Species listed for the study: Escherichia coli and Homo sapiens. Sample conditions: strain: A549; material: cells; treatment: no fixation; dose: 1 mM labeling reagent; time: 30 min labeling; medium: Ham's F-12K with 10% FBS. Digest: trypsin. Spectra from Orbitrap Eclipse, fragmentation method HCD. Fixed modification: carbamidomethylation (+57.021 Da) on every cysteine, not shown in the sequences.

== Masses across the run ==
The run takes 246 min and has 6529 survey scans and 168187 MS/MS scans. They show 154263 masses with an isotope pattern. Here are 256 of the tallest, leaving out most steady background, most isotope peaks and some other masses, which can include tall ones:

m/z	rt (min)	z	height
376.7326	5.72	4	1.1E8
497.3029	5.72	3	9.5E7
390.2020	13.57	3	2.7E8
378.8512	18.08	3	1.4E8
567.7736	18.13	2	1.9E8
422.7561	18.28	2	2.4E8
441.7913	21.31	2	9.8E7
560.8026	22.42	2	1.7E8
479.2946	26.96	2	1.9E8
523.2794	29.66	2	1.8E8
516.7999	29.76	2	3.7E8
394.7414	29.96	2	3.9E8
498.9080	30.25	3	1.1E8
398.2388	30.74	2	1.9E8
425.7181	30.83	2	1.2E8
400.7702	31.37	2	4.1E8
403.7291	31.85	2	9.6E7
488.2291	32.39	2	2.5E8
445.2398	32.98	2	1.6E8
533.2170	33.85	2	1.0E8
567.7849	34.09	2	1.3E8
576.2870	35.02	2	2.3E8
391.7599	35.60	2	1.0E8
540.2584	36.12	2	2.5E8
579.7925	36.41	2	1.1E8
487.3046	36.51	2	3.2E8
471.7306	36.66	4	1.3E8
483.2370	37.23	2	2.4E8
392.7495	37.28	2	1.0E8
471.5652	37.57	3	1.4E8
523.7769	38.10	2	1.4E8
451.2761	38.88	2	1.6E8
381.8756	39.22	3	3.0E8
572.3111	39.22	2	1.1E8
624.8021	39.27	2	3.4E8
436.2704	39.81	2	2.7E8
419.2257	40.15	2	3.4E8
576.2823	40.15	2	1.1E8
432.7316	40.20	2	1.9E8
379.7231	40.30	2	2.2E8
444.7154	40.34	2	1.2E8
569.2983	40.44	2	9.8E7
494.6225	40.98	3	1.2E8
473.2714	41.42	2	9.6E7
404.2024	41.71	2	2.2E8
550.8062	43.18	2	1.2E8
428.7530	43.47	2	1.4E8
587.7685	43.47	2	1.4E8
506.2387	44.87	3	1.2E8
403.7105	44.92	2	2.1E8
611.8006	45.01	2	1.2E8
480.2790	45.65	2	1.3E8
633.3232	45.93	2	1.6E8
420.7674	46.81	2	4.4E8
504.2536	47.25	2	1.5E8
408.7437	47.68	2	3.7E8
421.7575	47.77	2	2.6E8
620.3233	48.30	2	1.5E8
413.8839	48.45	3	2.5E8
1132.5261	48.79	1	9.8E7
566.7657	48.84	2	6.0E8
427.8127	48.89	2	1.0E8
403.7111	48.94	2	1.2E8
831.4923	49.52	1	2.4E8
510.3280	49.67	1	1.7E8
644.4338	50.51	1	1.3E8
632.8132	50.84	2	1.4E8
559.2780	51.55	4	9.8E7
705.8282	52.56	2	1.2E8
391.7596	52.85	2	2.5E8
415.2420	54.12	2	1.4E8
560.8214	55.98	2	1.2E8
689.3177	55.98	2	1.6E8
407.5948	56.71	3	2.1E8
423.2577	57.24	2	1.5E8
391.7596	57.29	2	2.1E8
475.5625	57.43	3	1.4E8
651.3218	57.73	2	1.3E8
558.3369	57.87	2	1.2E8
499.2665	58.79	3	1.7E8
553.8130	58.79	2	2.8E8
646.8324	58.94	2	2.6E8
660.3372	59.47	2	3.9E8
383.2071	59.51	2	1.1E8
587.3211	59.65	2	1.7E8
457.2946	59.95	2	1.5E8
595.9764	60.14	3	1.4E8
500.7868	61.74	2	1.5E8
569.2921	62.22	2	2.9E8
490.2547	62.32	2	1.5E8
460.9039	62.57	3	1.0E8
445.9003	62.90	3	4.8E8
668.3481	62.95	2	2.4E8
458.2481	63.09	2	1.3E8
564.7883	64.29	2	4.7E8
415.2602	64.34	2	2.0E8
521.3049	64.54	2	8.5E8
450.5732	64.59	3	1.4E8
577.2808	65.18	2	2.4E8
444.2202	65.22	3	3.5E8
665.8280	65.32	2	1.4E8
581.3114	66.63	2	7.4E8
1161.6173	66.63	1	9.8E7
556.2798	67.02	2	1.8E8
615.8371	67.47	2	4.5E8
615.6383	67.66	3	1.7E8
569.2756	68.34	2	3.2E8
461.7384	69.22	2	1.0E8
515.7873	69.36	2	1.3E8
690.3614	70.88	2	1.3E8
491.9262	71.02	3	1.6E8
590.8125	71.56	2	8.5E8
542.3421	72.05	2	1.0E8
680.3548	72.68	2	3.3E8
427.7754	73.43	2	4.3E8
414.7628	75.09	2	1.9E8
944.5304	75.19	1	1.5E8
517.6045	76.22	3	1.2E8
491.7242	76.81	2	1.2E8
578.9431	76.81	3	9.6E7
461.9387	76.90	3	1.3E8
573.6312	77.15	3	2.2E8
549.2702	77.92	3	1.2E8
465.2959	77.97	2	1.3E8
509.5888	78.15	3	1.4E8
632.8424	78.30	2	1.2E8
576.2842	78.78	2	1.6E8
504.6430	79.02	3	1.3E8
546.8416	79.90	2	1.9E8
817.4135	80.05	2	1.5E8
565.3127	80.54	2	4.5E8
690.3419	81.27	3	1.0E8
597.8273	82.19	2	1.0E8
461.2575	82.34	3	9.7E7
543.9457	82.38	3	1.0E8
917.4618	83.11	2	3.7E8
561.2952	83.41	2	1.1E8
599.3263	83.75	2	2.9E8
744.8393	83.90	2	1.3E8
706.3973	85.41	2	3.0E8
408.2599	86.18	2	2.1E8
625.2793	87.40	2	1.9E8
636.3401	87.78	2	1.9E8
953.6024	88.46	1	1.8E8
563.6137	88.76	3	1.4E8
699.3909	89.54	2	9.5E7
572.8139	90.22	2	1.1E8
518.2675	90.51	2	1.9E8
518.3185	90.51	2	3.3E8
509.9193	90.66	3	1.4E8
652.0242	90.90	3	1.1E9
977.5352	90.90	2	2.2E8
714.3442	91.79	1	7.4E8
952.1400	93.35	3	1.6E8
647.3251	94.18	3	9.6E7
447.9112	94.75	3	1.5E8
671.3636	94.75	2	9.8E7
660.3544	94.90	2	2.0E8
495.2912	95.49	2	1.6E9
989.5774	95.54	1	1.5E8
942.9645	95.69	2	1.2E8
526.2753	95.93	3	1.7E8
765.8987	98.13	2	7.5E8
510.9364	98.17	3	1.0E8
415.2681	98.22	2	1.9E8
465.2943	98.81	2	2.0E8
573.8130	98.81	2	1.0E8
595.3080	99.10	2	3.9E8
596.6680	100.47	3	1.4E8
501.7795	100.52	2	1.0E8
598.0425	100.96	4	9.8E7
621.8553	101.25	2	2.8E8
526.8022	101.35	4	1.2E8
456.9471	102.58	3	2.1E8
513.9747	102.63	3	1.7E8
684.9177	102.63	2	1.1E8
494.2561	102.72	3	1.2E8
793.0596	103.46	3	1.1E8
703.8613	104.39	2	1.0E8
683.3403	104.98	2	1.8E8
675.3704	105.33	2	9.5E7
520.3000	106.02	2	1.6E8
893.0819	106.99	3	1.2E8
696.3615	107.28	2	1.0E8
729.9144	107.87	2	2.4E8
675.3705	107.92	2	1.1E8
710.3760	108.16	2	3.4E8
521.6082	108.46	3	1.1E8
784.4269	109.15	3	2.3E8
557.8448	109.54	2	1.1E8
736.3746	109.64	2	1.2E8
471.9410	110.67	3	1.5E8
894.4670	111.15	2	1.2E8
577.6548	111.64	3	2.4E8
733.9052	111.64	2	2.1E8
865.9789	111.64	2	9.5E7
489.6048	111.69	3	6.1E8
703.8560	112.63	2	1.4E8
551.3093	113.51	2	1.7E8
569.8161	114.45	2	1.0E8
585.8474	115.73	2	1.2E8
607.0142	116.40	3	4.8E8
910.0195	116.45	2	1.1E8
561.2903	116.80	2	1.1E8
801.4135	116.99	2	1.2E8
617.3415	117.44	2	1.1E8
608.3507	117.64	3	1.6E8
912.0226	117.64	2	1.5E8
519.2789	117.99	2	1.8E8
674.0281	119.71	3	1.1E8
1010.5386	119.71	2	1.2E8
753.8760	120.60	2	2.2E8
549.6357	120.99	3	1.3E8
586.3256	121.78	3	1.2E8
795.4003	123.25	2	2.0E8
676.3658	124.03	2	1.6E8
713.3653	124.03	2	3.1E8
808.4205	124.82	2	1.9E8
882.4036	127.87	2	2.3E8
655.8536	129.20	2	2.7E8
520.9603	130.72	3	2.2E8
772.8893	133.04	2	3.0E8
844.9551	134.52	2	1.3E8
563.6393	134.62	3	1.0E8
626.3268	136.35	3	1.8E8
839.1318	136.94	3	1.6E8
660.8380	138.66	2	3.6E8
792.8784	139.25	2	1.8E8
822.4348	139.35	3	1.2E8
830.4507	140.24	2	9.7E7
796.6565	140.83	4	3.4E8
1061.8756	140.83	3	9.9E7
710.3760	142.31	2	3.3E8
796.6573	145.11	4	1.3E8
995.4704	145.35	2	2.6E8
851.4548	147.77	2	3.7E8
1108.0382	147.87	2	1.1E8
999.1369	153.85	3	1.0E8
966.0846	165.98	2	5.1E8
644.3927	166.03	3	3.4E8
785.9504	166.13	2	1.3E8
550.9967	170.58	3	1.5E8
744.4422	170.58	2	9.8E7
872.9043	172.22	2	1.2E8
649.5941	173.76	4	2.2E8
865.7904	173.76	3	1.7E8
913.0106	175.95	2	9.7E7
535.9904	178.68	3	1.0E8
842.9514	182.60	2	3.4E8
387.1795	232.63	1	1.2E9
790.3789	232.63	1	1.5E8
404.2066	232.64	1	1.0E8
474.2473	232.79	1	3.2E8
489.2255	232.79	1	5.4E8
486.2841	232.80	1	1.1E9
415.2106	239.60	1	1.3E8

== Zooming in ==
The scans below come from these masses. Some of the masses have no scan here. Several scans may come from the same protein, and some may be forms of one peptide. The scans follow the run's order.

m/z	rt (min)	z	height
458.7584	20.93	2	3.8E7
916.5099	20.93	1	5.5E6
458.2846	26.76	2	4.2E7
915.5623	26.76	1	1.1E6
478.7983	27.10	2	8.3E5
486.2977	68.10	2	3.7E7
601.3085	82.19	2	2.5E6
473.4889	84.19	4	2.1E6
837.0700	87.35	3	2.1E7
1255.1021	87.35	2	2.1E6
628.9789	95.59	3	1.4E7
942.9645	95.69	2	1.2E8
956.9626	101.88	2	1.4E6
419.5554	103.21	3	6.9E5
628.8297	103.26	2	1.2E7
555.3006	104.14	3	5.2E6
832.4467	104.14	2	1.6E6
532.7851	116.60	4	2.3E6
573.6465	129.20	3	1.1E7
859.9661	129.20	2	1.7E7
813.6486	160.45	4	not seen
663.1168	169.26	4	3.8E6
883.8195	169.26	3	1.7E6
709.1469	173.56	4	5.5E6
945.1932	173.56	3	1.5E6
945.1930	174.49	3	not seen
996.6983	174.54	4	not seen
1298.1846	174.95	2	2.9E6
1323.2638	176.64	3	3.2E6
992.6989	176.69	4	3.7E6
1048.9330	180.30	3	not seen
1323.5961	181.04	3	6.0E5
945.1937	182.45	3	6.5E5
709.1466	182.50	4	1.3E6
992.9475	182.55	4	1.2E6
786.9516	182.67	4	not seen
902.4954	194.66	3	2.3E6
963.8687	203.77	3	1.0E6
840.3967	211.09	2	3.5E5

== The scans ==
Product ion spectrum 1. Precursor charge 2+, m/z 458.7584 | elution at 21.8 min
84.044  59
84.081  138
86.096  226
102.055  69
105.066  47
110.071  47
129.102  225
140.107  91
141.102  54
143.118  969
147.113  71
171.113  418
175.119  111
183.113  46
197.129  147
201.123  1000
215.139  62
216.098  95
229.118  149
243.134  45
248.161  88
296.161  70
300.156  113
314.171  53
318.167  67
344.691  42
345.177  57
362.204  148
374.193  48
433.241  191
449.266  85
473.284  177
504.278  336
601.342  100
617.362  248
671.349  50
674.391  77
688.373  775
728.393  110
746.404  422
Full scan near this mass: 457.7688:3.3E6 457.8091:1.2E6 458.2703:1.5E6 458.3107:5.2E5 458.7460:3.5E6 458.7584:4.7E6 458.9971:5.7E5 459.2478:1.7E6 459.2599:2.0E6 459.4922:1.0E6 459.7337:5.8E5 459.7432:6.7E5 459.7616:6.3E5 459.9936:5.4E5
Explained peaks:
  84.044 imm. E-H2O
  84.081 imm. K-NH3
  86.096 imm. L/I
  102.055 imm. E
  129.102 y1-H2O
  143.118 a2
  147.113 y1
  171.113 b2
  201.123 VE-CO internal
  215.139 EL-CO internal
  216.098 NT internal
  229.118 VE internal
  243.134 EL internal
  248.161 y2
  296.161 ELA-H2O internal
  300.156 b3
  314.171 ELA internal
  345.177 y3-NH3
  362.204 y3
  433.241 y4
  504.278 y5
  617.362 y6
  728.393 y7-H2O
  746.404 y7
Likeliest peptide: AVELAANTK - almost certain, 99%

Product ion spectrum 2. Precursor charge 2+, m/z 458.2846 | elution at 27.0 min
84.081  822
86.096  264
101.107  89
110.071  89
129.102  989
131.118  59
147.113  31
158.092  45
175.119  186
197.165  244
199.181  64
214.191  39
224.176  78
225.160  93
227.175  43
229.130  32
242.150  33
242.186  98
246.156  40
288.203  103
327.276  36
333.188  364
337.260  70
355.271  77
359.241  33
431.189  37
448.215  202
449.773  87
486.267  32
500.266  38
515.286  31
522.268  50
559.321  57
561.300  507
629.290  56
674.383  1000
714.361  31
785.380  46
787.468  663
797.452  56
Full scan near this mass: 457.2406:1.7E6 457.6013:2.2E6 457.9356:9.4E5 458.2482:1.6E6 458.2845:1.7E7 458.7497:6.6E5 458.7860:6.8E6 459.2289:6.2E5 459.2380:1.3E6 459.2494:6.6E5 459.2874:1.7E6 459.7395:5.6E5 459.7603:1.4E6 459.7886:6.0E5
Explained peaks:
  84.081 imm. K-NH3
  86.096 imm. L/I
  101.107 a1
  158.092 y1-NH3
  175.119 y1
  199.181 LI-CO internal
  214.191 a2
  224.176 b2-H2O
  225.160 b2-NH3
  227.175 LI internal
  229.130 y2-NH3
  242.186 b2
  246.156 y2
  327.276 a3
  333.188 y3
  337.260 b3-H2O
  355.271 b3
  431.189 y4-NH3
  448.215 y4
  449.773 parent-NH3++
  561.300 y5
  674.383 y6
  787.468 y7
Likeliest peptide: KLILDSAR - almost certain, 99%

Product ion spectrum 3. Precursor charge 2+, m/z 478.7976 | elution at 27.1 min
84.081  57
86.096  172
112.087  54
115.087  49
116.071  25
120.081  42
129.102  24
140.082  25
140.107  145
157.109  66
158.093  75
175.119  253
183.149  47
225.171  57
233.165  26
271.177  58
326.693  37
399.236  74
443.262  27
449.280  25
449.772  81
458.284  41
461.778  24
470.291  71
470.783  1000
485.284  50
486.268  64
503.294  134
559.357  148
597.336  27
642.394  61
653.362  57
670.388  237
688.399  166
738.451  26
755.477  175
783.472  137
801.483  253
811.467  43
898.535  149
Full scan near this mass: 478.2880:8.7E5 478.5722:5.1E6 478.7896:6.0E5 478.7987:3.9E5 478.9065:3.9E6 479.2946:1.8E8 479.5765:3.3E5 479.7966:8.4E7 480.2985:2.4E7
Explained peaks:
  84.081 imm. K-NH3
  86.096 imm. L/I
  112.087 imm. R-NH3
  157.109 y1-H2O
  158.093 y1-NH3
  175.119 y1
  271.177 y2-NH3
  326.693 b5-NH3++
  470.291 parent-NH3++
  811.467 y6-NH3
Likeliest peptide: KEK[Propionyl]INIR - less likely, 20% / K[Propionyl]EKINIR - less likely, 5%

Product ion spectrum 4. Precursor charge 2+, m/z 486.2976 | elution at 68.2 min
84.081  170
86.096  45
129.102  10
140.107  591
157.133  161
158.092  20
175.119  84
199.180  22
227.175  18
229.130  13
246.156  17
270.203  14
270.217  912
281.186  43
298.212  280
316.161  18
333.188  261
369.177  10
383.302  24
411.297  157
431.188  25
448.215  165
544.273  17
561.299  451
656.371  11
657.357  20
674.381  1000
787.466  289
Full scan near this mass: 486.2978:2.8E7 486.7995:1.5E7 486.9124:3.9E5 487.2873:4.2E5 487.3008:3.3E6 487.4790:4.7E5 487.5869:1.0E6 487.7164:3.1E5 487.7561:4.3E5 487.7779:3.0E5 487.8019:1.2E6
Compared with scan 2, the neutral mass is about 56.03 Da heavier. Recurring here: that scan's y1, y2, y3, y4, y5, y6 and y7. Shifted by that mass: scan 2's b2 to 298.212, b3 to 411.297.
Explained peaks:
  86.096 imm. L/I
  157.133 a1
  158.092 y1-NH3
  175.119 y1
  199.180 LI-CO internal
  227.175 LI internal
  229.130 y2-NH3
  246.156 y2
  270.217 a2
  281.186 b2-NH3
  298.212 b2
  316.161 y3-NH3
  333.188 y3
  383.302 a3
  411.297 b3
  431.188 y4-NH3
  448.215 y4
  544.273 y5-NH3
  561.299 y5
  656.371 y6-H2O
  657.357 y6-NH3
  674.381 y6
  787.466 y7
Likeliest peptide: K[Propionyl]LILDSAR - more likely than not, 75% / [Propionyl]-KLILDSAR - less likely, 15%

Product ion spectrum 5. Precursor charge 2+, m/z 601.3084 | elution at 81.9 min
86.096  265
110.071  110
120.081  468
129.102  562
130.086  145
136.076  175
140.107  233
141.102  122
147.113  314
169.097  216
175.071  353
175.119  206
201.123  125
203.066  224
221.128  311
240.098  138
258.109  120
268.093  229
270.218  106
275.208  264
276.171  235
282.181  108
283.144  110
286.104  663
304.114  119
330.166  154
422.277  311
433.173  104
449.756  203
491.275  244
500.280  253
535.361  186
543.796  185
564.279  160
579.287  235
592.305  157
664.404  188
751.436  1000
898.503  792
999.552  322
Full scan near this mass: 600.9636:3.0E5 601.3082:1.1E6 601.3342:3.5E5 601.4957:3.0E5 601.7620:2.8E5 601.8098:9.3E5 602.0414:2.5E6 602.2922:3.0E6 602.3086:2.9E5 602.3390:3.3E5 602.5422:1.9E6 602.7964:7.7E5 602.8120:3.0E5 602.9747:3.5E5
Explained peaks:
  86.096 imm. L/I
  120.081 imm. F
  129.102 y1-H2O
  130.086 y1-NH3
  147.113 y1
  175.071 a2
  203.066 b2
  275.208 y2
  276.171 FK internal
  286.104 b3-H2O
  304.114 b3
  330.166 SEI internal
  422.277 y3
  433.173 b4-H2O
  449.756 y7++
  491.275 y8-H2O++
  500.280 y8++
  535.361 y4
  543.796 y9++
  592.305 parent-H2O++
  664.404 y5
  751.436 y6
  898.503 y7
  999.552 y8
Likeliest peptide: N[Deamidated]STFSEIFKK - almost certain, 99%

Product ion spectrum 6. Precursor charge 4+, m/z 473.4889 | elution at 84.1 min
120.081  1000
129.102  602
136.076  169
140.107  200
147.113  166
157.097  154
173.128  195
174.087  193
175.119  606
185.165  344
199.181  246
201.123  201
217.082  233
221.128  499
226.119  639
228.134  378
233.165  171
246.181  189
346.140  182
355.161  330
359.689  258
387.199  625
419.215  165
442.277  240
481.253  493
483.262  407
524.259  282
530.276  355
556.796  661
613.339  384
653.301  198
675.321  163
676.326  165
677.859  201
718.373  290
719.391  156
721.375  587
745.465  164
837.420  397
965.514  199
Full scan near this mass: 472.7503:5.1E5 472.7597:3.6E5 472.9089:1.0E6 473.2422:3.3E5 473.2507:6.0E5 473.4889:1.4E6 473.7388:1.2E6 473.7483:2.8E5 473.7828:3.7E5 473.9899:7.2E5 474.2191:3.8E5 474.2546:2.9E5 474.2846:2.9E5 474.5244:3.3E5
Explained peaks:
  120.081 imm. F
  174.087 a2
  175.119 y1
  217.082 SE internal
  387.199 y3
  419.215 y6++
  481.253 y11+++
  483.262 y7++
  524.259 y4
  530.276 y12+++
  556.796 y8++
  613.339 y9++
  653.301 y5
  677.859 y10++
  721.375 y11++
  837.420 y6
  965.514 y7
Likeliest peptide: NSTFSEIFKK[Propionyl]EHPDR - highly likely, 90%

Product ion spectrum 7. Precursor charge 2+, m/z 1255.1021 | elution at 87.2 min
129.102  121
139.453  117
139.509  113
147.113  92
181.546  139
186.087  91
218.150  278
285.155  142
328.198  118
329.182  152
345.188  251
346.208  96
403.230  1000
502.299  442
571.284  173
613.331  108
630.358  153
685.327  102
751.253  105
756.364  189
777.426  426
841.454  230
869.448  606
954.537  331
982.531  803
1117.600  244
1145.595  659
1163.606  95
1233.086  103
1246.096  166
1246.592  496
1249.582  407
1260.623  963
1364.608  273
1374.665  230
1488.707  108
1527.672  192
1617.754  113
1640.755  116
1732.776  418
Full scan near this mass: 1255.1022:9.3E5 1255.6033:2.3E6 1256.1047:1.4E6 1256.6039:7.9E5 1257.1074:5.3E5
Explained peaks:
  129.102 y1-H2O
  147.113 y1
  186.087 NA internal
  218.150 y2
  285.155 QVG internal
  328.198 y3-H2O
  329.182 y3-NH3
  345.188 b3
  346.208 y3
  403.230 y4
  502.299 y5
  571.284 b5
  613.331 y6-NH3
  630.358 y6
  685.327 b6
  756.364 b7
  777.426 y7
  841.454 a8
  869.448 b8
  954.537 a9
  982.531 b9
  1117.600 a10
  1145.595 b10
  1246.096 parent-H2O++
  1246.592 parent-NH3++
  1249.582 y11
  1260.623 b11
  1364.608 y12
  1374.665 b12
  1488.707 b13
  1527.672 y13
  1617.754 b14
  1640.755 y14
  1732.776 b15
Likeliest peptide: TSRPENAIIYN[Deamidated]NNEDFQVGQAK - almost certain, 99%

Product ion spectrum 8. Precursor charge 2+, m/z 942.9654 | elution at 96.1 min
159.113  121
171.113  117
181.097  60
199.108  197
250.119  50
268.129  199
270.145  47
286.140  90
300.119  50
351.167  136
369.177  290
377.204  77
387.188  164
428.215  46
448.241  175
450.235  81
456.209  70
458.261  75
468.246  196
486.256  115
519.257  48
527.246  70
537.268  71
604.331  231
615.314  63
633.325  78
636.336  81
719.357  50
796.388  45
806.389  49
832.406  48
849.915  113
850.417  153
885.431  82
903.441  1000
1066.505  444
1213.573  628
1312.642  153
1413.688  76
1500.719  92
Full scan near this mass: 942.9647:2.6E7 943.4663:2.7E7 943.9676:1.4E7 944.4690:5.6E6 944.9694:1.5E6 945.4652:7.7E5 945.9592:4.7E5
Explained peaks:
  159.113 a2
  171.113 VA internal
  181.097 PT-H2O internal
  199.108 PT internal
  268.129 PTS-H2O internal
  286.140 PTS internal
  300.119 PSD internal
  377.204 y3
  387.188 PTST internal
  448.241 y4
  456.209 PSDGV internal
  486.256 PTSTV internal
  527.246 PSDGVA internal
  604.331 y6
  633.325 PTSTVF internal
  719.357 y7
  806.389 y8
  849.915 y16++
  850.417 y16++ isotope
  885.431 y9-H2O
  903.441 y9
  1066.505 y10
  1213.573 y11
  1312.642 y12
  1413.688 y13
  1500.719 y14
Likeliest peptide: SVPTSTVFYPSDGVATEK - almost certain, 99%

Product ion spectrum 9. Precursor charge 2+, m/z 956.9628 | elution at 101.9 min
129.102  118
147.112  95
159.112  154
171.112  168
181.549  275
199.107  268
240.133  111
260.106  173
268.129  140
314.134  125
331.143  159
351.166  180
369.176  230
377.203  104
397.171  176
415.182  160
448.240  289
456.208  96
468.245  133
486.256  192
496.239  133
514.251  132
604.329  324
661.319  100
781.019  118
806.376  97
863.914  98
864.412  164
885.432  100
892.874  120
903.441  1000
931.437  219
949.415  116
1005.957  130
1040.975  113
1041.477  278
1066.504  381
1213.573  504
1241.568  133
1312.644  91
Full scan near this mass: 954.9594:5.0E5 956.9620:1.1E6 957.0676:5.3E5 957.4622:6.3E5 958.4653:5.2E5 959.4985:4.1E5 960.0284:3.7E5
Relative to scan 8, the neutral mass is about 27.99 Da heavier. The peaks in common include that scan's y3, y4, y6, y9, y10, y11 and y12. Shifted by that mass, divided by the ion's charge: that scan's y16++ to 863.914.
Explained peaks:
  129.102 y1-H2O
  147.112 y1
  159.112 a2
  171.112 VA internal
  199.107 PT internal
  314.134 PTS[Formyl] internal
  377.203 y3
  415.182 PTS[Formyl]T internal
  448.240 y4
  456.208 PSDGV internal
  514.251 PTS[Formyl]TV internal
  604.329 y6
  661.319 PTS[Formyl]TVF internal
  863.914 y16++
  864.412 y16++ isotope
  885.432 y9-H2O
  903.441 y9
  1066.504 y10
  1213.573 y11
  1312.644 y12
Likeliest peptide: SVPTS[Formyl]TVFYPSDGVATEK - about even, 60% / [Formyl]-SVPTSTVFYPSDGVATEK - less likely, 10% / SVPTST[Formyl]VFYPSDGVATEK - less likely, 10% / SVPT[Formyl]STVFYPSDGVATEK - less likely, 5%

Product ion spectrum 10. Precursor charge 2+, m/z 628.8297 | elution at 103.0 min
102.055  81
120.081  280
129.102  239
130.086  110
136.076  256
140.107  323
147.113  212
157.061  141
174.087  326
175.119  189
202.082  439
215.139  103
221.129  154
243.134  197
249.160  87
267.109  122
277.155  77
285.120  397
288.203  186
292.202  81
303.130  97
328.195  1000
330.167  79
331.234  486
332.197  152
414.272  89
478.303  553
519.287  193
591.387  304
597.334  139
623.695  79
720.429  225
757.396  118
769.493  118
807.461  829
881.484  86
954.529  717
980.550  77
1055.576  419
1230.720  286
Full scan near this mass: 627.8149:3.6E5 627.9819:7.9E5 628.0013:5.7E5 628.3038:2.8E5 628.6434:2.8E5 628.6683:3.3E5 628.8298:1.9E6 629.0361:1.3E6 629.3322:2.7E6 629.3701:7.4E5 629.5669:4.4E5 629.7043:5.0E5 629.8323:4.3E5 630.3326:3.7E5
Explained peaks:
  102.055 imm. E
  120.081 imm. F
  129.102 y1-H2O
  130.086 y1-NH3
  147.113 y1
  174.087 a2
  202.082 b2
  215.139 EI-CO internal
  243.134 EI internal
  285.120 b3-H2O
  303.130 b3
  330.167 SEI internal
  331.234 y2
  332.197 FK[Propionyl] internal
  478.303 y3
  519.287 y8-H2O++
  591.387 y4
  720.429 y5
  807.461 y6
  954.529 y7
  1055.576 y8
Likeliest peptide: NSTFSEIFK[Propionyl]K - highly likely, 90%

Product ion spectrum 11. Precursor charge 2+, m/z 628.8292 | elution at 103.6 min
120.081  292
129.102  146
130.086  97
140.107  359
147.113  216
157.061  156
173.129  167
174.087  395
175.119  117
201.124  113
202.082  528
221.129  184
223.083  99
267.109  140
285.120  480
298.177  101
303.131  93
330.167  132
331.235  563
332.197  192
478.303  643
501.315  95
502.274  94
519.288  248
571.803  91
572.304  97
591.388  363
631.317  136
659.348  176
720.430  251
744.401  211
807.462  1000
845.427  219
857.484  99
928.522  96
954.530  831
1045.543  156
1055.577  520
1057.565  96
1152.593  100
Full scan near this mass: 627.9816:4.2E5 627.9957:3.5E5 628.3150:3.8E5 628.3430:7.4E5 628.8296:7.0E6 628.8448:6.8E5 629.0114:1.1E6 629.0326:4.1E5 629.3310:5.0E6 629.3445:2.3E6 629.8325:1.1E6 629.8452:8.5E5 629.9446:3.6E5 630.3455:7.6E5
The same precursor as scan 10. Recurring here: that scan's y1, y2, y3, y4, y5, y6, y7 and y8.
Explained peaks:
  120.081 imm. F
  129.102 y1-H2O
  130.086 y1-NH3
  147.113 y1
  174.087 a2
  202.082 b2
  285.120 b3-H2O
  303.131 b3
  330.167 SEI internal
  331.235 y2
  332.197 FK[Propionyl] internal
  478.303 y3
  519.288 y8-H2O++
  571.803 y9++
  572.304 y9++ isotope
  591.388 y4
  720.430 y5
  807.462 y6
  954.530 y7
  1055.577 y8
Likeliest peptide: NSTFSEIFK[Propionyl]K - highly likely, 90%

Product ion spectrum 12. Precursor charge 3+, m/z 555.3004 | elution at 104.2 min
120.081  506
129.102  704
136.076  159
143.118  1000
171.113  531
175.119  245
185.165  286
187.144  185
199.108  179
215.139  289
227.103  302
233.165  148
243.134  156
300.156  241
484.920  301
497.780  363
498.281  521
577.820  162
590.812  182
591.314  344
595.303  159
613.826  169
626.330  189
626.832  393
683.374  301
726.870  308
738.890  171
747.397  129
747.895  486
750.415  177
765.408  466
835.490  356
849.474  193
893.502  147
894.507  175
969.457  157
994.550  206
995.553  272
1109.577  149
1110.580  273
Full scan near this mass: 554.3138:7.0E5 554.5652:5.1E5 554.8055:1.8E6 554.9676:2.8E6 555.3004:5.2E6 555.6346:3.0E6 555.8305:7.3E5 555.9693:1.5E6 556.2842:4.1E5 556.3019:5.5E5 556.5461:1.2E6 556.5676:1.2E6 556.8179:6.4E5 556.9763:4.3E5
Compared with scan 1, the neutral mass is about 747.38 Da heavier. Recurring here: that scan's b2 and b3. Moved by the same mass: that scan's y3 to 1109.577 (y9 here).
Explained peaks:
  120.081 imm. F
  143.118 a2
  171.113 b2
  175.119 y1
  215.139 EL-CO internal
  243.134 EL internal
  300.156 b3
  497.780 y8++
  590.812 y10++
  595.303 y4
  626.330 y11++
  747.397 y13++
  765.408 y6
  893.502 y7
  994.550 y8
  1109.577 y9
Likeliest peptide: AVELAAN[Deamidated]TKGICFIR - almost certain, 99%

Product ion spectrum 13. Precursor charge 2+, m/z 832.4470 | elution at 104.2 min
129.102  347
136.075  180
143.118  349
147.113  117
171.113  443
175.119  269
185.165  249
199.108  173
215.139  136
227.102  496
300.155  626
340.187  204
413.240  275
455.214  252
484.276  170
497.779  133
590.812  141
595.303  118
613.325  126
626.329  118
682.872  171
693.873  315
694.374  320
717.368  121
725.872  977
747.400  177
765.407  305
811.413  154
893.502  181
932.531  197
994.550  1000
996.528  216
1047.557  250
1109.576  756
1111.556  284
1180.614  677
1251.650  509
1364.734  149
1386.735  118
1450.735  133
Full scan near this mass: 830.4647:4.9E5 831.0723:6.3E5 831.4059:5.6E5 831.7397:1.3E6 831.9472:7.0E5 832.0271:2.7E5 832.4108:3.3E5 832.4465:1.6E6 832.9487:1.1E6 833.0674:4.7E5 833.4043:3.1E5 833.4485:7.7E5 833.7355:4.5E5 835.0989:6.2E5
The same neutral mass as scan 12, in a different charge state and at about the same time. The peaks in common include scan 12's y6, y7, y8, y8++, y9, y10++, y11++ and y13++.
Explained peaks:
  143.118 a2
  171.113 b2
  175.119 y1
  300.155 b3
  413.240 b4
  484.276 b5
  497.779 y8++
  590.812 y10++
  595.303 y4
  626.329 y11++
  682.872 y12++
  747.400 y13++
  765.407 y6
  893.502 y7
  994.550 y8
  1109.576 y9
  1180.614 y10
  1251.650 y11
  1364.734 y12
Likeliest peptide: AVELAAN[Deamidated]TKGICFIR - almost certain, 99%

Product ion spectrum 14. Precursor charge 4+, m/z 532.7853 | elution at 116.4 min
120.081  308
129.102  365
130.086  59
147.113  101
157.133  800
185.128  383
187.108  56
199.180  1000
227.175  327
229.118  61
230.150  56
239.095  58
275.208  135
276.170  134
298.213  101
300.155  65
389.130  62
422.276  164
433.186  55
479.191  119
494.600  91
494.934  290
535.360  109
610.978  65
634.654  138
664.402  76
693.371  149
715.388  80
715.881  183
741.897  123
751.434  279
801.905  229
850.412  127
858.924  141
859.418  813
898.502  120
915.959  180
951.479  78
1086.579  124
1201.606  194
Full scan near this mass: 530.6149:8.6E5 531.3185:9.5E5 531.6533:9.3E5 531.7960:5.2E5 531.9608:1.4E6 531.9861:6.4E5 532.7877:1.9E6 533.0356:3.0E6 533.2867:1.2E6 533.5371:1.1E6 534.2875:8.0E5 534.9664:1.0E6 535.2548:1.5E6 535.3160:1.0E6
Compared with scan 5, this peptide measures about 926.51 Da heavier. Recurring here: scan 5's y1, y2, y3, y4, y5, y6 and y7.
Explained peaks:
  120.081 imm. F
  129.102 y1-H2O
  130.086 y1-NH3
  147.113 y1
  157.133 IA-CO internal
  185.128 IA internal
  199.180 a2
  227.175 b2
  229.118 LD internal
  230.150 TK internal
  275.208 y2
  276.170 FK internal
  298.213 b3
  300.155 ALD internal
  389.130 DGDT internal
  422.276 y3
  535.360 y4
  610.978 y16+++
  634.654 y17+++
  664.402 y5
  715.881 y12++
  751.434 y6
  801.905 y14++
  850.412 y15-H2O++
  859.418 y15++
  898.502 y7
  915.959 y16++
  951.479 y17++
  1086.579 y9
  1201.606 y10
Likeliest peptide: IIALDGDTKN[Deamidated]STFSEIFKK - almost certain, 98%

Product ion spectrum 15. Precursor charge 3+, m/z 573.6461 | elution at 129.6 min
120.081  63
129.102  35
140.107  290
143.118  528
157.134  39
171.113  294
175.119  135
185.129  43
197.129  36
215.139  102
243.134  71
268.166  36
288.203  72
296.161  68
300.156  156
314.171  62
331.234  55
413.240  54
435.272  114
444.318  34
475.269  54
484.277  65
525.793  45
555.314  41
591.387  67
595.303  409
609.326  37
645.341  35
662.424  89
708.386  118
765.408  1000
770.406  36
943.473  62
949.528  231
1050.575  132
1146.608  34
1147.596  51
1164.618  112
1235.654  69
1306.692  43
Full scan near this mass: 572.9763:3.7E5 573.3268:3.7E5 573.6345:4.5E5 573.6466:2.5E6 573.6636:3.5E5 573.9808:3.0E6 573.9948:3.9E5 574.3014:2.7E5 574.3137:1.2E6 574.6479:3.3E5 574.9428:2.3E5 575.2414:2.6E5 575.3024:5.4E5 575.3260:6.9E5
Relative to scan 13, the neutral mass is about 55.04 Da heavier. Shared peaks include scan 13's b2, b3, b4, b5, y1, y4 and y6. Shifted by that mass: scan 13's y9 to 1164.618, y10 to 1235.654, y11 to 1306.692.
Explained peaks:
  120.081 imm. F
  143.118 a2
  157.134 LA-CO internal
  171.113 b2
  175.119 y1
  185.129 LA internal
  215.139 EL-CO internal
  243.134 EL internal
  288.203 y2
  296.161 ELA-H2O internal
  300.156 b3
  314.171 ELA internal
  413.240 b4
  435.272 y3
  475.269 y7++
  484.277 b5
  525.793 y8++
  555.314 b6
  595.303 y4
  609.326 y10-H2O++
  645.341 y11-NH3++
  708.386 y5
  765.408 y6
  770.406 b8
  949.528 y7
  1050.575 y8
  1146.608 y9-H2O
  1147.596 y9-NH3
  1164.618 y9
  1235.654 y10
  1306.692 y11
Likeliest peptide: AVELAANTK[Propionyl]GICFIR - highly likely, 90%

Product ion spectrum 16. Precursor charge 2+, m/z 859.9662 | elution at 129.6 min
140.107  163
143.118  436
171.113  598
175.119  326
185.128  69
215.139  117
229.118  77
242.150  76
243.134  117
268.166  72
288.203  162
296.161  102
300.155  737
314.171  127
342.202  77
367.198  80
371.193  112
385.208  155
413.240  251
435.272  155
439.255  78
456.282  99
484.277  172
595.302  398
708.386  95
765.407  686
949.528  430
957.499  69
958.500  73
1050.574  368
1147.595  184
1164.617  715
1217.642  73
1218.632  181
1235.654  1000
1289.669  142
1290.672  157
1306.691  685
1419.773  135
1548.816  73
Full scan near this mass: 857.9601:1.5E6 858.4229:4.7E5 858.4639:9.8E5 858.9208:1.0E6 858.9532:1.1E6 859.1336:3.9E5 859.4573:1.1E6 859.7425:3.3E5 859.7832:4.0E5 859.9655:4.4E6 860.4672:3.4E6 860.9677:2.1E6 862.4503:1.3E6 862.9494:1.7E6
Same neutral mass as scan 15, at another charge and at about the same time. The peaks in common include that scan's y4, y5, y6, y7, y8, y9, y10 and y11.
Explained peaks:
  143.118 a2
  171.113 b2
  175.119 y1
  185.128 LA internal
  215.139 EL-CO internal
  229.118 VE internal
  242.150 K[Propionyl]G internal
  243.134 EL internal
  288.203 y2
  296.161 ELA-H2O internal
  300.155 b3
  314.171 ELA internal
  342.202 VEL internal
  385.208 ELAA internal
  413.240 b4
  435.272 y3
  456.282 a5
  484.277 b5
  595.302 y4
  708.386 y5
  765.407 y6
  949.528 y7
  1050.574 y8
  1147.595 y9-NH3
  1164.617 y9
  1217.642 y10-H2O
  1218.632 y10-NH3
  1235.654 y10
  1289.669 y11-NH3
  1290.672 y11-NH3 isotope
  1306.691 y11
  1419.773 y12
  1548.816 y13
Likeliest peptide: AVELAANTK[Propionyl]GICFIR - highly likely, 90%

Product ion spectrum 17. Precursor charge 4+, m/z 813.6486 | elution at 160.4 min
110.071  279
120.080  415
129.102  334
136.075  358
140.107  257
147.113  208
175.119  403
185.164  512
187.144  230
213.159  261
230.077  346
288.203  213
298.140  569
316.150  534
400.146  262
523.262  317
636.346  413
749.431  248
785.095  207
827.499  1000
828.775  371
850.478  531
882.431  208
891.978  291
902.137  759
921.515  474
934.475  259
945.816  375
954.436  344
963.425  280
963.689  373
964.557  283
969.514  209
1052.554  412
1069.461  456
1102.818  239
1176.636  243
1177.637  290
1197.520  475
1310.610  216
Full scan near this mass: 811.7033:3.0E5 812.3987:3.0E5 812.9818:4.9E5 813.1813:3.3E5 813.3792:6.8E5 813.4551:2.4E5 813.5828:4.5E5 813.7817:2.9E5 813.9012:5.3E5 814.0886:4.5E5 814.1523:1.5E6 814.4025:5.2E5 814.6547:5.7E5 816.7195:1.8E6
Explained peaks: none
Likeliest peptide: not identified

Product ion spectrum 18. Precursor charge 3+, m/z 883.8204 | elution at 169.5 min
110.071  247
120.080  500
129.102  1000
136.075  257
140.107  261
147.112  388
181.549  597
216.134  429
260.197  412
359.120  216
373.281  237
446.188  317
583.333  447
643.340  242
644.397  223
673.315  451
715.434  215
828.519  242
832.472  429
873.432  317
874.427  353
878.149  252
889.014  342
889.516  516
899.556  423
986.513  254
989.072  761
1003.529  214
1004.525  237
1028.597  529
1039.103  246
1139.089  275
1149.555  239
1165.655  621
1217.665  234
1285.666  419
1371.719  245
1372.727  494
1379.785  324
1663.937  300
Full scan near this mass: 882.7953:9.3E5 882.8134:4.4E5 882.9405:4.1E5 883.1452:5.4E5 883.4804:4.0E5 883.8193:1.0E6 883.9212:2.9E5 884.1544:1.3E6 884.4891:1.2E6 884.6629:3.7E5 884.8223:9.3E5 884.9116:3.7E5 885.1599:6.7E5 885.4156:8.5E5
Explained peaks:
  110.071 imm. H
  129.102 y1-H2O
  147.112 y1
  216.134 b2
  260.197 y2
  359.120 DDQ internal
  373.281 y3
  446.188 b4
  583.333 y11++
  644.397 y6
  673.315 b6
  715.434 y7
  828.519 y8
  832.472 y17++
  873.432 b8
  878.149 parent-NH3+++
  889.014 y18++
  889.516 y18++ isotope
  899.556 y9
  986.513 b9
  989.072 y20++
  1003.529 b20++
  1028.597 y10
  1139.089 b23++
  1165.655 y11
  1217.665 y24++
  1371.719 b14
  1379.785 y13
  1663.937 y17
Likeliest peptide: SKDDQVTVIGAGVTLHEALAAAELLK - almost certain, 99%

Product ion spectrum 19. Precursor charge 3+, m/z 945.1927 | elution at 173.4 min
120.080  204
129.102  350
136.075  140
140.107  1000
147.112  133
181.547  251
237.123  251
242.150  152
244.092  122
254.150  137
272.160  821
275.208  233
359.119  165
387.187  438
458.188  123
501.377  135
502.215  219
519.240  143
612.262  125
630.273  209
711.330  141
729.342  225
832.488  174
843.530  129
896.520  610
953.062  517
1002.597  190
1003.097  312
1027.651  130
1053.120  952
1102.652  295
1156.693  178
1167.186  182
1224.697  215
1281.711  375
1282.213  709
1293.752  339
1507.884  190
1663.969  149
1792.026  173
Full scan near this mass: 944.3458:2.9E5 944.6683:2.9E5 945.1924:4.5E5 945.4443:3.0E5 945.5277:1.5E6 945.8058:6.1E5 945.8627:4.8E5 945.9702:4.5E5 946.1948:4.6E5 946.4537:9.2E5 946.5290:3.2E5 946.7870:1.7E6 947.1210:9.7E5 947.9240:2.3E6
Explained peaks:
  129.102 y1-H2O
  147.112 y1
  242.150 IGA internal
  244.092 DQ internal
  254.150 b2-H2O
  272.160 b2
  275.208 y2
  359.119 DDQ internal
  387.187 b3
  458.188 DDQV internal
  501.377 y4
  502.215 b4
  612.262 b5-H2O
  630.273 b5
  711.330 b6-H2O
  729.342 b6
  832.488 y16++
  843.530 y8
  896.520 y18++
  953.062 y19++
  1002.597 y20++
  1003.097 y20++ isotope
  1027.651 y10
  1053.120 y21++
  1102.652 y22++
  1156.693 y11
  1281.711 y25++
  1282.213 y25++ isotope
  1293.752 y12
  1507.884 y14
  1663.969 y16
  1792.026 y18
Likeliest peptide: SK[Propionyl]DDQVTVIGAGVTLHEALAAAELLKK - highly likely, 90%

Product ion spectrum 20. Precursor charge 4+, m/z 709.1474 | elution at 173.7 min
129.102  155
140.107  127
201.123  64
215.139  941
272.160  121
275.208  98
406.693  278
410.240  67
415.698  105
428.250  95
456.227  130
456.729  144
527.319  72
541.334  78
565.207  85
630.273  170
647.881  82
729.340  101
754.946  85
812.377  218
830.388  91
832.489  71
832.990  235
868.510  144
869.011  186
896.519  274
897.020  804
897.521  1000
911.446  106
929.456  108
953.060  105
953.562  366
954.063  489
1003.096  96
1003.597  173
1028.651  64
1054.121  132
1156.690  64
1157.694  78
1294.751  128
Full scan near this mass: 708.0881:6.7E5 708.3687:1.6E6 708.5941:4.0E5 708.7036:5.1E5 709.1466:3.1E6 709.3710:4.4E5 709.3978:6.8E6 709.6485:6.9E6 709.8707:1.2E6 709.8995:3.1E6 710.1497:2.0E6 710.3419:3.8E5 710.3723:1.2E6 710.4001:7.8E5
Explained peaks:
  129.102 y1-H2O
  272.160 b2
  275.208 y2
  406.693 b7-H2O++
  415.698 b7++
  428.250 QVTV internal
  456.227 b8-H2O++
  456.729 b8-H2O++ isotope
  630.273 b5
  729.340 b6
  812.377 b7-H2O
  830.388 b7
  832.489 y16++
  896.519 y18++
  911.446 b8-H2O
  929.456 b8
  953.060 y19++
  1156.690 y11
  1157.694 y11 isotope
Likeliest peptide: SK[Propionyl]DDQVTVIGAGVTLHEALAAAELLKK - less likely, 35%

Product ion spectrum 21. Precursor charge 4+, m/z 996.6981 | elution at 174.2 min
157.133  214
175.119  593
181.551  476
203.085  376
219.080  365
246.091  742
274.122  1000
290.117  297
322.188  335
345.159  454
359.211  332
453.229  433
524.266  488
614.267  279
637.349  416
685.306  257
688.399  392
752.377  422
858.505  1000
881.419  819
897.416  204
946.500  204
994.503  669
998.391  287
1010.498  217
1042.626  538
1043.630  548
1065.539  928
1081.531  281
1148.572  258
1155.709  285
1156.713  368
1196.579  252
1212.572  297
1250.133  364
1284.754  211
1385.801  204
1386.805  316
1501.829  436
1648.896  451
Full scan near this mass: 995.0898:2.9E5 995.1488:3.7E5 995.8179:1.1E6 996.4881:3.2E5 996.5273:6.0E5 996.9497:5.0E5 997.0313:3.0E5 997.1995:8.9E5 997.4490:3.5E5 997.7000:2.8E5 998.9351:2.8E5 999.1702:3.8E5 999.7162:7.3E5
Explained peaks:
  175.119 y1
  203.085 b2
  274.122 b3
  322.188 y2
  453.229 y3
  524.266 y4
  637.349 y5
  752.377 y6
  881.419 y7
  994.503 y8
  1065.539 y9
  1148.572 y10-CH4SO
  1212.572 y10
Likeliest peptide: MAAISESNINLCGSHCGVSIGEDGPSQM[Oxidation]ALEDLAMFR - about even, 45% / M[Oxidation]AAISESNINLCGSHCGVSIGEDGPSQMALEDLAMFR - about even, 45%

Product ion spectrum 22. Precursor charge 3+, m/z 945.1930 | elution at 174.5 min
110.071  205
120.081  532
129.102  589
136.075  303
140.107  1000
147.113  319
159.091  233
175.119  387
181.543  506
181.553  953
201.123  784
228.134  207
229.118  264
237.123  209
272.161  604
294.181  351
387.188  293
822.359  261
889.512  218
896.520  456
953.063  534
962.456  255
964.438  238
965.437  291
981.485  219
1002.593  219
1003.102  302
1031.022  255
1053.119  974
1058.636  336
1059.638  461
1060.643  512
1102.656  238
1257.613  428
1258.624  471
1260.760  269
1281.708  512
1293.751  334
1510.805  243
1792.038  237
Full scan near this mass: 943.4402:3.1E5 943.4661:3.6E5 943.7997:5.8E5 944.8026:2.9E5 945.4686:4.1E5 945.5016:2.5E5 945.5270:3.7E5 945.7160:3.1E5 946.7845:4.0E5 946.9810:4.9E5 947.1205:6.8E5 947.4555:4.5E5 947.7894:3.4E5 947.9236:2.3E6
Explained peaks:
  110.071 imm. H
  129.102 y1-H2O
  147.113 y1
  228.134 AGV internal
  272.161 b2
  387.188 b3
  896.520 y18++
  953.063 y19++
  1002.593 y20++
  1003.102 y20++ isotope
  1053.119 y21++
  1102.656 y22++
  1281.708 y25++
  1293.751 y12
  1792.038 y18
Likeliest peptide: SK[Propionyl]DDQVTVIGAGVTLHEALAAAELLKK - about even, 40%

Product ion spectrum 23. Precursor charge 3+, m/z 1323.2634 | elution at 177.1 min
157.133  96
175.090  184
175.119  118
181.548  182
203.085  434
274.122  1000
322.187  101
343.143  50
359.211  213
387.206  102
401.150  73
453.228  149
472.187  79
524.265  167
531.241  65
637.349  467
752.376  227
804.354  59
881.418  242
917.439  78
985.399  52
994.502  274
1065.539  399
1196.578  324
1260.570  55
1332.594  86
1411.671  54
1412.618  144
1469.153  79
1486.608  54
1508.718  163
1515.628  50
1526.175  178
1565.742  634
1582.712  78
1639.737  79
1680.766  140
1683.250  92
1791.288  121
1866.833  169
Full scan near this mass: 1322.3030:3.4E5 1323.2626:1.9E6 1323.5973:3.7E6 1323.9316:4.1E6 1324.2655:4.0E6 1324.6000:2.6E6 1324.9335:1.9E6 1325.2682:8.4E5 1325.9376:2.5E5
Explained peaks:
  175.090 a2
  175.119 y1
  203.085 b2
  274.122 b3
  322.187 y2
  359.211 a4
  387.206 b4
  453.228 y3
  524.265 y4
  637.349 y5
  752.376 y6
  804.354 b8
  881.418 y7
  917.439 b9
  994.502 y8
  1065.539 y9
  1196.578 y10
  1260.570 y23++
  1332.594 y25++
  1411.671 y12
  1412.618 y26++
  1469.153 y27++
  1508.718 y13
  1526.175 y28++
  1565.742 y14
  1582.712 y29++
  1639.737 y30++
  1680.766 y15
  1683.250 y31++
  1791.288 y33++
  1866.833 y17
Likeliest peptide: MAAISESNINLCGSHCGVSIGEDGPSQMALEDLAMFR - almost certain, 99%

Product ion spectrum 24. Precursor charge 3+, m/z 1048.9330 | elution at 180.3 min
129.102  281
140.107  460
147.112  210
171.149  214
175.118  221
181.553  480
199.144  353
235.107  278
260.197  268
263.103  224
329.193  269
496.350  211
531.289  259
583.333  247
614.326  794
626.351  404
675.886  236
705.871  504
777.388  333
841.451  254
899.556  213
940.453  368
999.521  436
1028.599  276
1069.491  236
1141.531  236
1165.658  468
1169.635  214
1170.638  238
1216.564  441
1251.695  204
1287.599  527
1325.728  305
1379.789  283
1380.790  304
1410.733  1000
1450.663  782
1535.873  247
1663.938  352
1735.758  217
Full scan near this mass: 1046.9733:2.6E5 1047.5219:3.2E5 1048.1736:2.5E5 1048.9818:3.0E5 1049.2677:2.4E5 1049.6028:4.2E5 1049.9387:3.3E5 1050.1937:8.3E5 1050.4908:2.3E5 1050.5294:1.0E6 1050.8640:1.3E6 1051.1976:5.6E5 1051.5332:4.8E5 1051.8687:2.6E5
Explained peaks:
  129.102 y1-H2O
  147.112 y1
  171.149 a2
  199.144 b2
  260.197 y2
  496.350 b4
  583.333 y11++
  626.351 b11-H2O++
  675.886 b12-H2O++
  899.556 y9
  1028.599 y10
  1165.658 y11
  1251.695 b11-H2O
  1379.789 y13
  1380.790 y13 isotope
  1535.873 y15
  1663.938 y17
Likeliest peptide: VVLK[Propionyl]SKDDQVTVIGAGVTLHEALAAAELLK - less likely, 35%

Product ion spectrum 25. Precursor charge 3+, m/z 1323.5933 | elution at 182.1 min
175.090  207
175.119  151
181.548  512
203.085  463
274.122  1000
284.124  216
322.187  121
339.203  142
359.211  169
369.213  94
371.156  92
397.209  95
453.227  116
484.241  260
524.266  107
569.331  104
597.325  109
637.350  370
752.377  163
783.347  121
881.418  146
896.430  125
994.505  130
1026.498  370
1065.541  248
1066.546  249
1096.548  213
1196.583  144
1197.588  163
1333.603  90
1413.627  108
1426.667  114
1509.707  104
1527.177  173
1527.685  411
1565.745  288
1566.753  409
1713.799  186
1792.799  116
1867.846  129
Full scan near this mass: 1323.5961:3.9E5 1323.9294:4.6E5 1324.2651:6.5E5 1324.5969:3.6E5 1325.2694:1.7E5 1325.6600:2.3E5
Explained peaks:
  175.090 a2
  175.119 y1
  203.085 b2
  274.122 b3
  322.187 y2
  371.156 GPSQ[Deamidated] internal
  453.227 y3
  524.266 y4
  637.350 y5
  752.377 y6
  881.418 y7
  994.505 y8
  1065.541 y9
  1066.546 y9 isotope
  1196.583 y10
  1197.588 y10 isotope
  1509.707 y13
  1792.799 y16-H2O
Likeliest peptide: MAAISESNINLCGSHCGVSIGEDGPSQ[Deamidated]MALEDLAMFR - about even, 40% / MAAISESNIN[Deamidated]LCGSHCGVSIGEDGPSQMALEDLAMFR - less likely, 25% / MAAISESN[Deamidated]INLCGSHCGVSIGEDGPSQMALEDLAMFR - less likely, 20%

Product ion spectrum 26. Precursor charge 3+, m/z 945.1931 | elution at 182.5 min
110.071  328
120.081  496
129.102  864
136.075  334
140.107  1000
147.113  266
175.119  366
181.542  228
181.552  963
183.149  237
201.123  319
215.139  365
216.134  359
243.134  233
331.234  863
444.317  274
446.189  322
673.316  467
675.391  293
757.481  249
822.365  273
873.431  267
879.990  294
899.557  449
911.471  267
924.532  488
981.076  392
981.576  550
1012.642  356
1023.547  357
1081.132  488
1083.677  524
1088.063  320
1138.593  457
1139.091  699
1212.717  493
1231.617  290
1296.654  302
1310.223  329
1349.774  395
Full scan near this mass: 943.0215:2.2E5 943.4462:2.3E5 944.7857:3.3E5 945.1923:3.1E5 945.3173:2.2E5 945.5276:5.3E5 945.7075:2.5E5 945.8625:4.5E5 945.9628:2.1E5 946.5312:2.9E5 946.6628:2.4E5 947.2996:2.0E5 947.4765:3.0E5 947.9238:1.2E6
Compared with scan 18, this peptide measures about 184.12 Da heavier. Recurring here: that scan's b2, b4, b6, b8, b23++ and y1. Shifted by that mass: that scan's y2 to 444.317 (y3 here), y7 to 899.557 (y8 here), y8 to 1012.642 (y9 here), y9 to 1083.677 (y10 here), y10 to 1212.717 (y11 here).
Explained peaks:
  110.071 imm. H
  129.102 y1-H2O
  147.113 y1
  201.123 VT internal
  215.139 TL internal
  216.134 b2
  243.134 EL internal
  331.234 y2
  444.317 y3
  446.189 b4
  673.316 b6
  675.391 y12++
  757.481 y6
  873.431 b8
  899.557 y8
  911.471 b18++
  924.532 y18++
  981.076 y19++
  981.576 y19++ isotope
  1012.642 y9
  1081.132 y21++
  1083.677 y10
  1139.091 b23++
  1212.717 y11
  1349.774 y12
Likeliest peptide: SKDDQVTVIGAGVTLHEALAAAELLK[Propionyl]K - highly likely, 90%

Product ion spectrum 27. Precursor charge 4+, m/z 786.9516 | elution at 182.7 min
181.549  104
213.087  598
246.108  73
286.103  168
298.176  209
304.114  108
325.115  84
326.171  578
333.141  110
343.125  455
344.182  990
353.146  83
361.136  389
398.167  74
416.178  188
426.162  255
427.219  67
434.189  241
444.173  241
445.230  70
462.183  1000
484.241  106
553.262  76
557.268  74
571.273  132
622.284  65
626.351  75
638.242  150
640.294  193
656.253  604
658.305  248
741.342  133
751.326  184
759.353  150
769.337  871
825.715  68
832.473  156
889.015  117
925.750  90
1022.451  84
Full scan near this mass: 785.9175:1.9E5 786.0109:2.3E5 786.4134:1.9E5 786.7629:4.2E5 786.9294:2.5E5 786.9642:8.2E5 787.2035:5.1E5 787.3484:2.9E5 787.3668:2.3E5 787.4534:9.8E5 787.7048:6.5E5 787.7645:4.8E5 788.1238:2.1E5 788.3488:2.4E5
Explained peaks:
  626.351 b11-H2O++
  832.473 y17++
  889.015 y18++
Likeliest peptide: VVLKSK[Propionyl]DDQVTVIGAGVTLHEALAAAELLK - less likely, 10% / VVLK[Propionyl]SKDDQVTVIGAGVTLHEALAAAELLK - less likely, 10% / VVLKSKDDQVTVIGAGVTLHEALAAAELLK[Propionyl] - less likely, 10%

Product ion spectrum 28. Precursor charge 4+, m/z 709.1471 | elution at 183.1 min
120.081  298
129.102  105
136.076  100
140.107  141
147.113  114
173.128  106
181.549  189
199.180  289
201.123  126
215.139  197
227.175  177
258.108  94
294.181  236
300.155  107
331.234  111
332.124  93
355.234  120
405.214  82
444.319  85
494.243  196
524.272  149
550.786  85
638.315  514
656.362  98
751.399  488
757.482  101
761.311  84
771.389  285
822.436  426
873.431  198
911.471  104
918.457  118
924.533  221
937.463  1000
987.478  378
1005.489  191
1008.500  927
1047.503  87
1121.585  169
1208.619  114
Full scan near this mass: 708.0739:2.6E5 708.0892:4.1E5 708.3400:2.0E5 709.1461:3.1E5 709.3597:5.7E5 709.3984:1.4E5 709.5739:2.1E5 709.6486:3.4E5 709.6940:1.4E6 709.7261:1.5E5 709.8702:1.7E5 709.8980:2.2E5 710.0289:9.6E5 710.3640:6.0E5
Explained peaks:
  129.102 y1-H2O
  147.113 y1
  331.234 y2
  444.319 y3
  757.482 y6
  873.431 b8
  911.471 b18++
  924.533 y18++
Likeliest peptide: SKDDQVTVIGAGVTLHEALAAAELLK[Propionyl]K - about even, 40%

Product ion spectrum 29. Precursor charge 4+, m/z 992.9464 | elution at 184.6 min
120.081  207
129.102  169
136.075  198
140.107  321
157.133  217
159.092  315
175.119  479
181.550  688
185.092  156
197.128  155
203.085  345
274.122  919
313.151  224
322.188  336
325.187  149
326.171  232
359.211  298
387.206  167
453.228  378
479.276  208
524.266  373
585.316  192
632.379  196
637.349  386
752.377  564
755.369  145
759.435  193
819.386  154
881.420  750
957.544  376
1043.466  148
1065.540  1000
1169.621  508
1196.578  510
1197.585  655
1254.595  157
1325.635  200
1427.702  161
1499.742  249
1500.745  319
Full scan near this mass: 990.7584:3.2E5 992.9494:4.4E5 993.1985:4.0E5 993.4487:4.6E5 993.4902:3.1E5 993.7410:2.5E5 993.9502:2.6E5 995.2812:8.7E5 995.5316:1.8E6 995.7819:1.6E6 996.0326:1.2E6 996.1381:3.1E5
Explained peaks:
  120.081 imm. F
  175.119 y1
  185.092 PS internal
  203.085 b2
  274.122 b3
  313.151 PSQ internal
  322.188 y2
  359.211 a4
  387.206 b4
  453.228 y3
  524.266 y4
  637.349 y5
  752.377 y6
  881.420 y7
  1065.540 y9
  1196.578 y10
  1197.585 y10 isotope
Likeliest peptide: MAAISESN[Deamidated]INLCGSHCGVSIGEDGPSQMALEDLAMFR - less likely, 30% / MAAISESNIN[Deamidated]LCGSHCGVSIGEDGPSQMALEDLAMFR - less likely, 30% / MAAISESNINLCGSHCGVSIGEDGPSQ[Deamidated]MALEDLAMFR - less likely, 25%

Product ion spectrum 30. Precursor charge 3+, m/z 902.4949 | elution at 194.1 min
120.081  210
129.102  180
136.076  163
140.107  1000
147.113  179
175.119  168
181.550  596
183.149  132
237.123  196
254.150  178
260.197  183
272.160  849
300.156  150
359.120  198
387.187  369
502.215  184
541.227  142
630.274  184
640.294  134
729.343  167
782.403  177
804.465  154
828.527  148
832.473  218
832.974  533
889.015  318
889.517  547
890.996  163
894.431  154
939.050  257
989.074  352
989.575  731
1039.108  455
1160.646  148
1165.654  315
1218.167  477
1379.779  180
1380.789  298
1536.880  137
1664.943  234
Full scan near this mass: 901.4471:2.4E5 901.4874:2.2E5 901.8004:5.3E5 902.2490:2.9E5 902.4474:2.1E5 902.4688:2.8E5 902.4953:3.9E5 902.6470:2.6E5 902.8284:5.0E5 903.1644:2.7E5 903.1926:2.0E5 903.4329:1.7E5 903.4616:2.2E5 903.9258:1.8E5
Explained peaks:
  129.102 y1-H2O
  147.113 y1
  254.150 b2-H2O
  260.197 y2
  272.160 b2
  359.120 DDQ internal
  387.187 b3
  502.215 b4
  630.274 b5
  729.343 b6
  828.527 y8
  832.473 y17++
  889.015 y18++
  889.517 y18++ isotope
  989.074 y20++
  989.575 y20++ isotope
  1165.654 y11
  1379.779 y13
  1380.789 y13 isotope
Likeliest peptide: SK[Propionyl]DDQVTVIGAGVTLHEALAAAELLK - about even, 40%

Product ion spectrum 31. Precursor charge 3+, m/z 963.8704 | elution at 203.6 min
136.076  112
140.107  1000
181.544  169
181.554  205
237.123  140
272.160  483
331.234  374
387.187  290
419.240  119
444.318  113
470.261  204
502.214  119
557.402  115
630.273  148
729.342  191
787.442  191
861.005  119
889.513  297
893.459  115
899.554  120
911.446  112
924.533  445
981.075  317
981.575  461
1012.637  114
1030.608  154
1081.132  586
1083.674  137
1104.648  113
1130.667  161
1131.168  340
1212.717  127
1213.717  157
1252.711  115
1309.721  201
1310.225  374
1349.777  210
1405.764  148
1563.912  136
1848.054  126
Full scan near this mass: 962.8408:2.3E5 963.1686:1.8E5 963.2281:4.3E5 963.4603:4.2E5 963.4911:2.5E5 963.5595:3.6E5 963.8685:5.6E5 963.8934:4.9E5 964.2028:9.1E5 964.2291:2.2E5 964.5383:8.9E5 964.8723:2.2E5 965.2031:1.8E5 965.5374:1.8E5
Against scan 26, this peptide measures about 56.03 Da heavier. Recurring here: scan 26's y8, y9, y10, y11, y12, y18++, y19++ and y21++. Shifted by that mass: scan 26's b2 to 272.160, b4 to 502.214, b6 to 729.342.
Explained peaks:
  272.160 b2
  331.234 y2
  387.187 b3
  444.318 y3
  502.214 b4
  557.402 y4
  630.273 b5
  729.342 b6
  899.554 y8
  911.446 b8-H2O
  924.533 y18++
  981.075 y19++
  981.575 y19++ isotope
  1012.637 y9
  1030.608 y20++
  1081.132 y21++
  1083.674 y10
  1130.667 y22++
  1131.168 y22++ isotope
  1212.717 y11
  1213.717 y11 isotope
  1309.721 y25++
  1310.225 y25++ isotope
  1349.777 y12
  1563.912 y14
  1848.054 y18
Likeliest peptide: SK[Propionyl]DDQVTVIGAGVTLHEALAAAELLK[Propionyl]K - highly likely, 90%

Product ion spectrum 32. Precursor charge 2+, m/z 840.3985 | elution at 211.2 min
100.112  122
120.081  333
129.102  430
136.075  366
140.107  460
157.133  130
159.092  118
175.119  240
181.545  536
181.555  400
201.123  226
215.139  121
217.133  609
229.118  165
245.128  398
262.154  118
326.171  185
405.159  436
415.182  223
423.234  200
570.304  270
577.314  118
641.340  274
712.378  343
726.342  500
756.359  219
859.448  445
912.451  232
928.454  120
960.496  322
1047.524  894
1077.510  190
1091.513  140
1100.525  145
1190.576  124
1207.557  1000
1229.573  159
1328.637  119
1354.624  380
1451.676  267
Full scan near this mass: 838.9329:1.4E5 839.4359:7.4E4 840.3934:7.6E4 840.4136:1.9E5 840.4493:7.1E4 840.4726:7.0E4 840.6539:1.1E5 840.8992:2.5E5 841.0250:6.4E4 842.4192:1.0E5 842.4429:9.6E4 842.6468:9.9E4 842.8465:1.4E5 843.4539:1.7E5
Explained peaks:
  120.081 imm. F
  175.119 y1
  201.123 a2
  217.133 PF-CO internal
  229.118 b2
  245.128 PF internal
  326.171 b3
  405.159 PFC internal
  423.234 y3
  570.304 y4
  641.340 y5
  712.378 y6
  726.342 y12++
  859.448 y7
  960.496 y8
  1047.524 y9
  1207.557 y10
  1354.624 y11
  1451.676 y12
Likeliest peptide: [Formyl]-TVPFCSTFAAFFTR - more likely than not, 80% / T[Formyl]VPFCSTFAAFFTR - less likely, 5%

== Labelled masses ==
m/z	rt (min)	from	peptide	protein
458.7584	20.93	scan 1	AVELAANTK	TKT
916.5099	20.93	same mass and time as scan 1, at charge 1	AVELAANTK	TKT
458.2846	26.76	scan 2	KLILDSAR	TKT
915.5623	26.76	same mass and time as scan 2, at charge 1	KLILDSAR	TKT
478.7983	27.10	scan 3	KEK[Propionyl]INIR (only a guess)	TKT, if the peptide is right
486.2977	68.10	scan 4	K[Propionyl]LILDSAR (site uncertain)	TKT
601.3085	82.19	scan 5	N[Deamidated]STFSEIFKK	TKT
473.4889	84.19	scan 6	NSTFSEIFKK[Propionyl]EHPDR	TKT
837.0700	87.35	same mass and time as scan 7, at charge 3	TSRPENAIIYN[Deamidated]NNEDFQVGQAK	TKT
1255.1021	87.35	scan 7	TSRPENAIIYN[Deamidated]NNEDFQVGQAK	TKT
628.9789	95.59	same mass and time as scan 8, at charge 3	SVPTSTVFYPSDGVATEK	TKT
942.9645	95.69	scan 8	SVPTSTVFYPSDGVATEK	TKT
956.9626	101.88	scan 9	SVPTS[Formyl]TVFYPSDGVATEK (site uncertain)	TKT
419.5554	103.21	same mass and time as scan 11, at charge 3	NSTFSEIFK[Propionyl]K	TKT
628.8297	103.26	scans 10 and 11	NSTFSEIFK[Propionyl]K	TKT
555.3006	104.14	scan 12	AVELAAN[Deamidated]TKGICFIR	TKT
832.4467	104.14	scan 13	AVELAAN[Deamidated]TKGICFIR	TKT
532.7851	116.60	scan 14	IIALDGDTKN[Deamidated]STFSEIFKK	TKT
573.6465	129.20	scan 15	AVELAANTK[Propionyl]GICFIR	TKT
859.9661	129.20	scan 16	AVELAANTK[Propionyl]GICFIR	TKT
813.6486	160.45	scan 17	no label	-
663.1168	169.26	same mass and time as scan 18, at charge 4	SKDDQVTVIGAGVTLHEALAAAELLK	TKT
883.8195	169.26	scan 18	SKDDQVTVIGAGVTLHEALAAAELLK	TKT
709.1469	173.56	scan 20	SK[Propionyl]DDQVTVIGAGVTLHEALAAAELLKK (only a guess)	TKT, if the peptide is right
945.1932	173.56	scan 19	SK[Propionyl]DDQVTVIGAGVTLHEALAAAELLKK	TKT
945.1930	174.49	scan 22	SK[Propionyl]DDQVTVIGAGVTLHEALAAAELLKK (only a guess)	TKT, if the peptide is right
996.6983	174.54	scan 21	MAAISESNINLCGSHCGVSIGEDGPSQM[Oxidation]ALEDLAMFR (site uncertain)	TKT
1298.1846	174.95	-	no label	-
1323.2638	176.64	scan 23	MAAISESNINLCGSHCGVSIGEDGPSQMALEDLAMFR	TKT
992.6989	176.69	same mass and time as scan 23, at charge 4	MAAISESNINLCGSHCGVSIGEDGPSQMALEDLAMFR	TKT
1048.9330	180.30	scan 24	VVLK[Propionyl]SKDDQVTVIGAGVTLHEALAAAELLK (only a guess)	TKT, if the peptide is right
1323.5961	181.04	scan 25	MAAISESNINLCGSHCGVSIGEDGPSQ[Deamidated]MALEDLAMFR (only a guess)	TKT, if the peptide is right
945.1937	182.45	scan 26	SKDDQVTVIGAGVTLHEALAAAELLK[Propionyl]K	TKT
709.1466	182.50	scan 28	SKDDQVTVIGAGVTLHEALAAAELLK[Propionyl]K (only a guess)	TKT, if the peptide is right
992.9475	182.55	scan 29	MAAISESN[Deamidated]INLCGSHCGVSIGEDGPSQMALEDLAMFR (site uncertain)	TKT
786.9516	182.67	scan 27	VVLKSK[Propionyl]DDQVTVIGAGVTLHEALAAAELLK (only a guess)	TKT, if the peptide is right
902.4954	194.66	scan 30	SK[Propionyl]DDQVTVIGAGVTLHEALAAAELLK (only a guess)	TKT, if the peptide is right
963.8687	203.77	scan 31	SK[Propionyl]DDQVTVIGAGVTLHEALAAAELLK[Propionyl]K	TKT
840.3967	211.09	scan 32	[Formyl]-TVPFCSTFAAFFTR (site uncertain)	TKT

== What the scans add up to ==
- Scans 1, 2, 4, 5, 6, 7, 8, 9, 10, 11, 12, 13, 14, 15, 16, 18, 19, 21, 23, 26, 29, 31 and 32: 12 peptides of Transketolase (TKT, P29401). These scans cover residues 335-358, 382-395, 402-493, 498-524 and 543-550 of its 623 residues. Scans 3, 20, 22, 24, 25, 27, 28 and 30 may belong here too.